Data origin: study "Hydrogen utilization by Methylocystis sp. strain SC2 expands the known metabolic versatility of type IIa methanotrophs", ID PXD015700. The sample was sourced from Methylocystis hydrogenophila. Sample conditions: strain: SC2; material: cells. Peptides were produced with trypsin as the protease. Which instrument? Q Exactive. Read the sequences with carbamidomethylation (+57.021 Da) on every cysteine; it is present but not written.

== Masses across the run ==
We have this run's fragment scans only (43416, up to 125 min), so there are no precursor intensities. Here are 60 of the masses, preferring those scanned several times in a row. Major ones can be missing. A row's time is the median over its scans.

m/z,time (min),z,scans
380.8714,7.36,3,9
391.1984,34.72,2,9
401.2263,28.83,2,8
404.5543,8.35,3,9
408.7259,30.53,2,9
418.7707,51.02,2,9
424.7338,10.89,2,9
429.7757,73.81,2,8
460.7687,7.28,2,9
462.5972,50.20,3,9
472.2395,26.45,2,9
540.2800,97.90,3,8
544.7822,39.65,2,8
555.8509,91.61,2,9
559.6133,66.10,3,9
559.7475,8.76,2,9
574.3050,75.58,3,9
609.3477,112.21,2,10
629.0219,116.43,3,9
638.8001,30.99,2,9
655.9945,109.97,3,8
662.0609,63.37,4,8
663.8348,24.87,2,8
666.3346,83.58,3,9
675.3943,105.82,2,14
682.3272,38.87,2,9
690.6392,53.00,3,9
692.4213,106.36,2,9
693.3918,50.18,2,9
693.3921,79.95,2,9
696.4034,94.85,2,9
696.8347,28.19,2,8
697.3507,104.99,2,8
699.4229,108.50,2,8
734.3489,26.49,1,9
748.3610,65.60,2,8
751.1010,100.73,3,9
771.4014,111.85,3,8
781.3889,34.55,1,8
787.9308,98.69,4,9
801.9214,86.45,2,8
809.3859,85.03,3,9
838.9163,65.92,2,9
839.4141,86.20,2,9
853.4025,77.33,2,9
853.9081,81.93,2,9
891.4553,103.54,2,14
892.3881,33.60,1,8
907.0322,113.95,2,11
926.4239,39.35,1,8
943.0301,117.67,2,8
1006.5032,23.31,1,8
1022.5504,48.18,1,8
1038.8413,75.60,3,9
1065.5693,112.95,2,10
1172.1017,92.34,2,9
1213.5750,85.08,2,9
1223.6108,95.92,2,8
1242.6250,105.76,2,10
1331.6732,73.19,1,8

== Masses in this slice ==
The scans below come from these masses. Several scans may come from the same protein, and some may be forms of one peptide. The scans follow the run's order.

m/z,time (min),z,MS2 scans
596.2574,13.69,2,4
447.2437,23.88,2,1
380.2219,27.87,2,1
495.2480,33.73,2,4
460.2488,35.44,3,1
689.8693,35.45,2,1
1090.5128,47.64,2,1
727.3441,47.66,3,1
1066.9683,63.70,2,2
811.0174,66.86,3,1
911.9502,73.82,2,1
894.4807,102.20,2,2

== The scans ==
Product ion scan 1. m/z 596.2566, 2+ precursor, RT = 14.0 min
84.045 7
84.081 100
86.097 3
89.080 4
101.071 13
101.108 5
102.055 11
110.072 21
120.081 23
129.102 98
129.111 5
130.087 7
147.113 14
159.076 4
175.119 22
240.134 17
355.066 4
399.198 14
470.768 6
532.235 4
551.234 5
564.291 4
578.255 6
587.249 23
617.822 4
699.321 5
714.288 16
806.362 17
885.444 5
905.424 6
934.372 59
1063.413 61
Ions assigned: none made
Call: no reliable match

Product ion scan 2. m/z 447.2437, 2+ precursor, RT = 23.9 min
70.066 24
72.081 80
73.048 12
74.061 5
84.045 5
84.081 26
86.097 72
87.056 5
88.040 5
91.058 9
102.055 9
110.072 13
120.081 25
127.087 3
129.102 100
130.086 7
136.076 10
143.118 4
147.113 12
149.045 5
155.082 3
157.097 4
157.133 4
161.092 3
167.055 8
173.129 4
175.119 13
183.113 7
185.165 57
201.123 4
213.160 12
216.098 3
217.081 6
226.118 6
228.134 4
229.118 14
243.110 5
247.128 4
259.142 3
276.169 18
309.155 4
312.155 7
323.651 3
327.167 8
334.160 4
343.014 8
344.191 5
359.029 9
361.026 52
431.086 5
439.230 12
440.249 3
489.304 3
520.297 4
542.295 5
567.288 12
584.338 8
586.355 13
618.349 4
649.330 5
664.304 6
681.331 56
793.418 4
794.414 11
Ions assigned: {"immonium V": 72.081, "immonium T": 74.061, "immonium Q-NH3": 84.045, "immonium L/I": 86.097, "immonium N": 87.056, "immonium Y": 136.076, "y1": 175.119, "a2": 185.165, "b2": 213.160, "int(LN)": 228.134, "int(NQ)": 243.110, "y2-NH3": 259.142, "y2": 276.169, "y3": 439.230, "y4": 567.288, "y5-NH3": 664.304, "y5": 681.331, "y6": 794.414}
Call: VLNQYTR
Est. probability: 99%
Lower-ranked matches: none found
Protein: Protein translocase subunit SecY (secY, A0ABX6EII0, Methylocystis rosea)

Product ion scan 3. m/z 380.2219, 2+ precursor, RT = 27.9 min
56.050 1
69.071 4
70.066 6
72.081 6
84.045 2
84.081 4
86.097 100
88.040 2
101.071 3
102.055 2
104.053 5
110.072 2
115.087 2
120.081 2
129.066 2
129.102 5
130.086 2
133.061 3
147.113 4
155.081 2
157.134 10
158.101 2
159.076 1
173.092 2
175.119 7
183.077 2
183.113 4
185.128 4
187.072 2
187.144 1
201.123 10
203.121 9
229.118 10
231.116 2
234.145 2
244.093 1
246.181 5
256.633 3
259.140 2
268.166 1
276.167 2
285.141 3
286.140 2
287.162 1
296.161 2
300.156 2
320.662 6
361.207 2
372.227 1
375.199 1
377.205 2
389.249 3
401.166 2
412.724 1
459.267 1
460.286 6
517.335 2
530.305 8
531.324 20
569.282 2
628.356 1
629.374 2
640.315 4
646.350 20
Ions assigned: {"immonium L/I": 86.097, "immonium D": 88.040, "int(AL-CO)": 157.134, "int(DA-CO)": 159.076, "y1": 175.119, "int(AL)": 185.128, "int(DA)": 187.072, "a2": 201.123, "b2": 229.118, "y2-NH3": 259.140, "y2": 276.167, "b3": 300.156, "y3-NH3": 372.227, "y3": 389.249, "y4": 460.286, "y5": 531.324, "y6": 646.350}
Call: IDAALTR
Est. probability: 99%
Lower-ranked matches: none found
Protein: RNA polymerase-binding transcription factor DksA (dksA, A0A3G8M4Q6, Methylocystis rosea)

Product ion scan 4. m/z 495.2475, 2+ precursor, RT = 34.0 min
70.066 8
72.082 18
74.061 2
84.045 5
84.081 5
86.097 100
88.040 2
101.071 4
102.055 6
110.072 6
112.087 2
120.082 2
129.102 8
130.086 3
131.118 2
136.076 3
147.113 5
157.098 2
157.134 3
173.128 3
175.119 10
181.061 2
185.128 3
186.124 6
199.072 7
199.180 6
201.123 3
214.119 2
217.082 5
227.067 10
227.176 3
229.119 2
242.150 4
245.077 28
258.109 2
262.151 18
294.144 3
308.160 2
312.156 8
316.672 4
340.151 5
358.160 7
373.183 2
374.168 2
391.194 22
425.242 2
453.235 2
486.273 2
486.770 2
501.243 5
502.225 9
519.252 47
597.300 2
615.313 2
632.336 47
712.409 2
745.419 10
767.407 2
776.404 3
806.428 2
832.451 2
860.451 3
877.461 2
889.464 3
Ions assigned: {"immonium E-H2O": 84.045, "immonium L/I": 86.097, "immonium D": 88.040, "immonium Q": 101.071, "a1": 102.055, "immonium R-NH3": 112.087, "y1": 175.119, "int(IL-CO)": 199.180, "int(DI-CO)": 201.123, "a2": 217.082, "b2-H2O": 227.067, "int(IL)": 227.176, "int(DI)": 229.119, "int(LQ)": 242.150, "b2": 245.077, "int(QE)": 258.109, "y2": 262.151, "y5-NH3²⁺": 308.160, "y5²⁺": 316.672, "b3-H2O": 340.151, "b3": 358.160, "y3-H2O": 373.183, "y3-NH3": 374.168, "y3": 391.194, "b4-H2O": 453.235, "y4-H2O": 501.243, "y4-NH3": 502.225, "y4": 519.252, "y5-NH3": 615.313, "y5": 632.336, "y6": 745.419, "y7": 860.451}
Call: EDILQESR
Est. probability: 99%
Lower-ranked matches: none found
Protein: RNA polymerase-binding transcription factor DksA (dksA, A0A3G8M4Q6, Methylocystis rosea)

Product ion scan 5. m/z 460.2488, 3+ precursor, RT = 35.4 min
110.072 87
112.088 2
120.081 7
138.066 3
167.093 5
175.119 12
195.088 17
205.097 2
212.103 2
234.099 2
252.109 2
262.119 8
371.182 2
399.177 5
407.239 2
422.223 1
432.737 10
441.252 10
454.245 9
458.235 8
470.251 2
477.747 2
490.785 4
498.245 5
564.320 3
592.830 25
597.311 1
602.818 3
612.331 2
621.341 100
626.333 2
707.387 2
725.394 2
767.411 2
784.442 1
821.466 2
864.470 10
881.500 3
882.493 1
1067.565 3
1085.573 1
Ions assigned: {"immonium H": 110.072, "immonium R-NH3": 112.088, "immonium F": 120.081, "a2": 167.093, "y1": 175.119, "b2": 195.088, "int(GF)": 205.097, "b3-H2O": 234.099, "b3": 252.109, "int(GGF)": 262.119, "a4": 371.182, "b4": 399.177, "y8-NH3²⁺": 432.737, "y8²⁺": 441.252, "parent-H2O³⁺": 454.245, "y4": 458.235, "a5": 470.251, "y9²⁺": 490.785, "b5": 498.245, "y10²⁺": 564.320, "y11²⁺": 592.830, "y5-NH3": 597.311, "b12²⁺": 602.818, "y12-H2O²⁺": 612.331, "y12²⁺": 621.341, "y7-NH3": 767.411, "y7": 784.442, "y8-NH3": 864.470, "y8": 881.500}
Call: HGGFVPGIRPGER
Est. probability: 99%
Lower-ranked matches: none found
Protein: Protein translocase subunit SecY (secY, A0ABX6EII0, Methylocystis rosea)

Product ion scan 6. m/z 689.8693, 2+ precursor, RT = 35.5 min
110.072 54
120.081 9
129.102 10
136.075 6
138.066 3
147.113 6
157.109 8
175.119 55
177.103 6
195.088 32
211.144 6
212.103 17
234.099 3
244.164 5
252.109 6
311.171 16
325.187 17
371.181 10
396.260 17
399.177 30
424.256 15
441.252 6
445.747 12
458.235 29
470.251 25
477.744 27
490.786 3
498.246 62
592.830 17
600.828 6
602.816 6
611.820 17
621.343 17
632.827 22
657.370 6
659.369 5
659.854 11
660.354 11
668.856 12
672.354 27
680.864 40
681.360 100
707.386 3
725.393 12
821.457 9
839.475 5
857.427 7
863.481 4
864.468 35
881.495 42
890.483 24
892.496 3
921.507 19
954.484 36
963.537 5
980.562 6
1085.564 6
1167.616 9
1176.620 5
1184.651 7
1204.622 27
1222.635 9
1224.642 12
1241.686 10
Same neutral mass as scan 5, at another charge and at about the same time. The peaks in common include scan 5's b12²⁺, y1, y4, y8, y8²⁺, y9²⁺, y11²⁺ and y12²⁺.
Ions assigned: {"immonium H": 110.072, "immonium F": 120.081, "y1-H2O": 157.109, "y1": 175.119, "b2": 195.088, "b3-H2O": 234.099, "b3": 252.109, "a4": 371.181, "b4": 399.177, "y8²⁺": 441.252, "y4": 458.235, "a5": 470.251, "y9²⁺": 490.786, "b5": 498.246, "y11²⁺": 592.830, "b12²⁺": 602.816, "y12²⁺": 621.343, "parent-H2O²⁺": 680.864, "parent-NH3²⁺": 681.360, "y8-H2O": 863.481, "y8-NH3": 864.468, "y8": 881.495, "b9": 921.507, "y9-NH3": 963.537, "y9": 980.562, "y11-NH3": 1167.616, "a12": 1176.620, "y11": 1184.651, "b12": 1204.622, "y12-NH3": 1224.642, "y12": 1241.686}
Call: HGGFVPGIRPGER
Est. probability: 99%
Lower-ranked matches: none found
Protein: Protein translocase subunit SecY (secY, A0ABX6EII0, Methylocystis rosea)

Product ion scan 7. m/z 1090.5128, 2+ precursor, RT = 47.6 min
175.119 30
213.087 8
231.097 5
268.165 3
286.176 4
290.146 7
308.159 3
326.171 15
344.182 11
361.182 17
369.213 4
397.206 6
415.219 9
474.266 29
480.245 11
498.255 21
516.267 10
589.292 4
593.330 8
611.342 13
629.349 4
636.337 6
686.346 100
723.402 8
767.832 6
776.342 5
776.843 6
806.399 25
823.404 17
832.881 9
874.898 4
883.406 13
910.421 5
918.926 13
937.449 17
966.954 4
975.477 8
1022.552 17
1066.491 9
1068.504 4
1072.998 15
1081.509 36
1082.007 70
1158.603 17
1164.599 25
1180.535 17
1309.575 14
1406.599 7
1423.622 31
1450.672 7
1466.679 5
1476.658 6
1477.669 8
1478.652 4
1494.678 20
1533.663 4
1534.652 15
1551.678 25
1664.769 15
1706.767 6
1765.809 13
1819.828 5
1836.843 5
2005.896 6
Ions assigned: {"y1": 175.119, "b2-H2O": 213.087, "b2": 231.097, "int(TLA-H2O)": 268.165, "int(TLA)": 286.176, "y2": 290.146, "b3-H2O": 326.171, "b3": 344.182, "y3": 361.182, "b4-H2O": 397.206, "b4": 415.219, "y4": 474.266, "b5-H2O": 498.255, "b5": 516.267, "y5": 589.292, "b6-H2O": 611.342, "b6": 629.349, "y6": 686.346, "y13-NH3²⁺": 767.832, "y13²⁺": 776.342, "y13²⁺ isotope": 776.843, "y7": 823.404, "y14²⁺": 832.881, "y15-NH3²⁺": 874.898, "y15²⁺": 883.406, "b16²⁺": 910.421, "y16²⁺": 918.926, "y8": 937.449, "y17-NH3²⁺": 966.954, "y17²⁺": 975.477, "y9": 1066.491, "parent-H2O²⁺": 1081.509, "parent-NH3²⁺": 1082.007, "y10": 1180.535, "y11": 1309.575, "y12-NH3": 1406.599, "y12": 1423.622, "a13": 1466.679, "b13-H2O": 1476.658, "b13-NH3": 1477.669, "b13": 1494.678, "y13-H2O": 1533.663, "y13-NH3": 1534.652, "y13": 1551.678, "y14": 1664.769, "b15": 1706.767, "y15": 1765.809, "b16": 1819.828, "y16": 1836.843, "b18": 2005.896}
Call: ETLATLQNENENHPDLADR
Est. probability: 99%
Lower-ranked matches: none found
Protein: RNA polymerase-binding transcription factor DksA (dksA, A0A3G8M4Q6, Methylocystis rosea)

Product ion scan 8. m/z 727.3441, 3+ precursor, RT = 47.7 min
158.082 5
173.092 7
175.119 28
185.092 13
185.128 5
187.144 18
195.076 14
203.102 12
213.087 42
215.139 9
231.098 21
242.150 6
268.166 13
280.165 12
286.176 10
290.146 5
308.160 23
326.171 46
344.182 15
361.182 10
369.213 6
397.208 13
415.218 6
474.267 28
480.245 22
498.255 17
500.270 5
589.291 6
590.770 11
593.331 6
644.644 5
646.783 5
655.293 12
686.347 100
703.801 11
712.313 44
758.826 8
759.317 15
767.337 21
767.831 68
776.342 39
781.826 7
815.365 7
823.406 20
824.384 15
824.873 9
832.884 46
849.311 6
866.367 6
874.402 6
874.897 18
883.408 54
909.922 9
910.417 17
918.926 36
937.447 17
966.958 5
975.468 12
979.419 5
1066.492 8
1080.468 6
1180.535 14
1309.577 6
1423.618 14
The same neutral mass as scan 7, at another charge and at about the same time. Recurring here: scan 7's y10, y11, y12, y13²⁺, y14²⁺, y15²⁺, y16²⁺ and y17²⁺.
Ions assigned: {"int(AT)": 173.092, "y1": 175.119, "int(LA)": 185.128, "int(TL-CO)": 187.144, "a2": 203.102, "b2-H2O": 213.087, "int(TL)": 215.139, "b2": 231.098, "int(LQ)": 242.150, "int(TLA-H2O)": 268.166, "int(TLA)": 286.176, "y2": 290.146, "b3-H2O": 326.171, "b3": 344.182, "y3": 361.182, "b4-H2O": 397.208, "b4": 415.218, "y4": 474.267, "b5-H2O": 498.255, "y5": 589.291, "y10²⁺": 590.770, "y11-NH3²⁺": 646.783, "y11²⁺": 655.293, "y6": 686.347, "y12-NH3²⁺": 703.801, "y12²⁺": 712.313, "y13-H2O²⁺": 767.337, "y13-NH3²⁺": 767.831, "y13²⁺": 776.342, "y7": 823.406, "y14²⁺": 832.884, "y15-H2O²⁺": 874.402, "y15-NH3²⁺": 874.897, "y15²⁺": 883.408, "y16-H2O²⁺": 909.922, "y16-H2O²⁺ isotope": 910.417, "y16²⁺": 918.926, "y8": 937.447, "y17-NH3²⁺": 966.958, "y17²⁺": 975.468, "y9": 1066.492, "y10": 1180.535, "y11": 1309.577, "y12": 1423.618}
Call: ETLATLQNENENHPDLADR
Est. probability: 99%
Lower-ranked matches: none found
Protein: RNA polymerase-binding transcription factor DksA (dksA, A0A3G8M4Q6, Methylocystis rosea)

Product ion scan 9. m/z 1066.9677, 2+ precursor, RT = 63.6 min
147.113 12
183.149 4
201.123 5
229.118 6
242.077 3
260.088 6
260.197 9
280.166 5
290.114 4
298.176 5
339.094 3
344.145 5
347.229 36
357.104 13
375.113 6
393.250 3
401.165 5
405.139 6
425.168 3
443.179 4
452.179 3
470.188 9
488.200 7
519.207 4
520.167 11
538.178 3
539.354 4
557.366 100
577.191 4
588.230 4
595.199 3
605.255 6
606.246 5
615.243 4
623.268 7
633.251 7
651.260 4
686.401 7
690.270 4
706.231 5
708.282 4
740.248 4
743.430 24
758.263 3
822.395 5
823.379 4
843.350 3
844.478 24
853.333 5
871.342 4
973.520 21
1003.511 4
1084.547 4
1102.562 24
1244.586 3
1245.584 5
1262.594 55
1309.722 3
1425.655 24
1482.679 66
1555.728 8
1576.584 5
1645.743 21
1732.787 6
Ions assigned: {"y1": 147.113, "a2": 201.123, "b2": 229.118, "int(DGS-H2O)": 242.077, "int(DGS)": 260.088, "y2": 260.197, "int(PIS-H2O)": 280.166, "int(PIS)": 298.176, "b3": 344.145, "y3": 347.229, "int(DDGS)": 375.113, "b4": 401.165, "b5-H2O": 470.188, "b5": 488.200, "int(CEET)": 520.167, "y5-H2O": 539.354, "y5": 557.366, "a6": 623.268, "b6-H2O": 633.251, "b6": 651.260, "b7-H2O": 690.270, "b7": 708.282, "y7": 743.430, "y14²⁺": 823.379, "a8": 843.350, "y8": 844.478, "b8-H2O": 853.333, "b8": 871.342, "y9": 973.520, "y10-H2O": 1084.547, "y10": 1102.562, "y11-H2O": 1244.586, "y11": 1262.594, "y12": 1425.655, "y13": 1482.679, "b14": 1576.584, "y14": 1645.743, "y15": 1732.787}
Call: LDDGSYGYCEETGEPISLK
Est. probability: 99%
Lower-ranked matches: none found
Protein: RNA polymerase-binding transcription factor DksA (dksA, A0A3G8M4Q6, Methylocystis rosea)

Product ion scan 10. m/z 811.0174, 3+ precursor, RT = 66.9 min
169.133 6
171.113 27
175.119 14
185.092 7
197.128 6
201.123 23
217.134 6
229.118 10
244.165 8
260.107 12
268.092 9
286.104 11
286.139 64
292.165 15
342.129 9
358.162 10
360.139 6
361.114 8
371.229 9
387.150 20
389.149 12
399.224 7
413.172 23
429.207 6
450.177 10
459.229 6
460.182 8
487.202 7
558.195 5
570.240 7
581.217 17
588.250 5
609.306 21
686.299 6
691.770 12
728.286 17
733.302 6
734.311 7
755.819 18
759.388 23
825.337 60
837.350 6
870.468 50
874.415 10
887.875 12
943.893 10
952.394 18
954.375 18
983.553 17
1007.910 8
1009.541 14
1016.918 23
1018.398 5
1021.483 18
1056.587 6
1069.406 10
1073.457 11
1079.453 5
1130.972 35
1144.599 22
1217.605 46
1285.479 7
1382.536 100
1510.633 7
Ions assigned: {"b2": 171.113, "y1": 175.119, "int(PS)": 185.092, "int(DL-CO)": 201.123, "int(DL)": 229.118, "b3": 286.139, "int(YK)": 292.165, "int(DEP)": 342.129, "int(DLE)": 358.162, "int(EET)": 360.139, "a4": 371.229, "b4": 399.224, "y6²⁺": 413.172, "y3": 450.177, "int(DLEE)": 487.202, "y4": 581.217, "y11²⁺": 691.770, "y5": 728.286, "y12²⁺": 755.819, "y6": 825.337, "y13²⁺": 837.350, "y14²⁺": 887.875, "y15²⁺": 952.394, "y7": 954.375, "y16-H2O²⁺": 1007.910, "y16²⁺": 1016.918, "y8": 1069.406, "y17²⁺": 1073.457, "y18²⁺": 1130.972, "y10": 1285.479, "y11": 1382.536, "y12": 1510.633}
Call: AVDLEETYKPSEDEPFMCDR
Est. probability: 99%
Lower-ranked matches: none found
Protein: RNA polymerase-binding transcription factor DksA (dksA, A0A3G8M4Q6, Methylocystis rosea)

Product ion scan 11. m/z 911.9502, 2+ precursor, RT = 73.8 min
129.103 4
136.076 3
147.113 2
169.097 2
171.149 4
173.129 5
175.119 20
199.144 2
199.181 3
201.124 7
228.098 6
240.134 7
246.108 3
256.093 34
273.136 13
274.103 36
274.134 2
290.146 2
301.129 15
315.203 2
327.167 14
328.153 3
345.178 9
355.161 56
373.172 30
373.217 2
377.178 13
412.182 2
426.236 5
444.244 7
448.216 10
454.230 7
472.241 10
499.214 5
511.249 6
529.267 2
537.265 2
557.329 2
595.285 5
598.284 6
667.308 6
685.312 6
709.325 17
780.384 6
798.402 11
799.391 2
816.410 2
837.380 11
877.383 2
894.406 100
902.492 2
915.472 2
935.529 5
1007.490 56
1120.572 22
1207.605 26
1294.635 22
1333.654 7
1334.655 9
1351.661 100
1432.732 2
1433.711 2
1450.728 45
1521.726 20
Ions assigned: {"int(VV-CO)": 171.149, "int(TV-CO)": 173.129, "y1": 175.119, "int(VV)": 199.144, "int(TV)": 201.124, "a3": 246.108, "b3-H2O": 256.093, "b3": 274.103, "y2": 290.146, "a4": 345.178, "b4-H2O": 355.161, "b4": 373.172, "y3": 377.178, "a5": 444.244, "y4": 448.216, "b5-H2O": 454.230, "b5": 472.241, "b6-H2O": 511.249, "y5": 595.285, "b7-H2O": 598.284, "b8-H2O": 685.312, "y6": 709.325, "b9-H2O": 798.402, "b9": 816.410, "y7": 837.380, "y8-NH3": 877.383, "y8": 894.406, "y9": 1007.490, "y10": 1120.572, "y11": 1207.605, "y12": 1294.635, "y13-H2O": 1333.654, "y13-H2O isotope": 1334.655, "y13": 1351.661, "y14-NH3": 1433.711, "y14": 1450.728}
Call: DGTVVGSSLIGQNFASDR
Est. probability: 99%
Lower-ranked matches: none found
Protein: Potassium-transporting ATPase KdpC subunit (kdpC, A0ABX6ELV1, Methylocystis rosea)

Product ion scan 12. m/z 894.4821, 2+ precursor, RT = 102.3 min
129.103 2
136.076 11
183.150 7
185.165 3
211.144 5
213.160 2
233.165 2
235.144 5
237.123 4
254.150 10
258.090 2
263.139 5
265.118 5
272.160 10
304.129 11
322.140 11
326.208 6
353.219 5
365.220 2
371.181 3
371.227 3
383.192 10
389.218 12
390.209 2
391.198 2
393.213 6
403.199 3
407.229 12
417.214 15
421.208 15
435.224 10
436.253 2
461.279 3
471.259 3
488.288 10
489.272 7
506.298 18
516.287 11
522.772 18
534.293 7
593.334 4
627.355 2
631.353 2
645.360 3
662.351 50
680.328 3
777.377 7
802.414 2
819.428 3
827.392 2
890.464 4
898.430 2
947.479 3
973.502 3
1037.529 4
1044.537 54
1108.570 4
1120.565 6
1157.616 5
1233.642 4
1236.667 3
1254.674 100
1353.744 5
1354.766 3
Ions assigned: {"y1-H2O": 129.103, "immonium Y": 136.076, "int(PL-CO)": 183.150, "int(PL)": 211.144, "int(YV-CO)": 235.144, "int(TY-CO)": 237.123, "b3-H2O": 254.150, "int(YV)": 263.139, "int(TY)": 265.118, "b3": 272.160, "int(GTY-H2O)": 304.129, "int(GTY)": 322.140, "y3": 365.220, "int(PGID)": 383.192, "a4": 407.229, "b4-H2O": 417.214, "int(GTYV)": 421.208, "b4": 435.224, "y4": 436.253, "a5": 506.298, "b5-H2O": 516.287, "y10²⁺": 522.772, "b5": 534.293, "int(PLPGID)": 593.334, "b6": 631.353, "y6": 662.351, "y7": 777.377, "y8": 890.464, "y9": 947.479, "y10": 1044.537, "y11": 1157.616, "y12-H2O": 1236.667, "y12": 1254.674, "y13": 1353.744}
Call: LGTYVPLPGIDPEAFAK
Est. probability: 99%
Lower-ranked matches: none found
Protein: Protein translocase subunit SecY (secY, A0ABX6EII0, Methylocystis rosea)

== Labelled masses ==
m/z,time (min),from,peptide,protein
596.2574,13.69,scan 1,not assigned,-
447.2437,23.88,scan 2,VLNQYTR,secY
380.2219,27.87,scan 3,IDAALTR,dksA
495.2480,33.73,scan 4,EDILQESR,dksA
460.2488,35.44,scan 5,HGGFVPGIRPGER,secY
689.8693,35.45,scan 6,HGGFVPGIRPGER,secY
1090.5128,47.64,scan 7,ETLATLQNENENHPDLADR,dksA
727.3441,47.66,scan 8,ETLATLQNENENHPDLADR,dksA
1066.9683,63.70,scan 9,LDDGSYGYCEETGEPISLK,dksA
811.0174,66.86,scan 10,AVDLEETYKPSEDEPFMCDR,dksA
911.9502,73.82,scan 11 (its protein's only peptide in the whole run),DGTVVGSSLIGQNFASDR,kdpC (rests on one peptide)
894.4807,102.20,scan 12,LGTYVPLPGIDPEAFAK,secY

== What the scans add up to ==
- Scans 2, 5, 6 and 12: 3 peptides of Protein translocase subunit SecY (secY, A0ABX6EII0, Methylocystis rosea). These scans cover residues 39-55, 119-125 and 350-362 of its 446 residues.
- Scans 3, 4, 7, 8, 9 and 10: 5 peptides of RNA polymerase-binding transcription factor DksA (dksA, A0A3G8M4Q6, Methylocystis rosea). These scans cover residues 2-21, 35-61 and 85-110 of its 138 residues.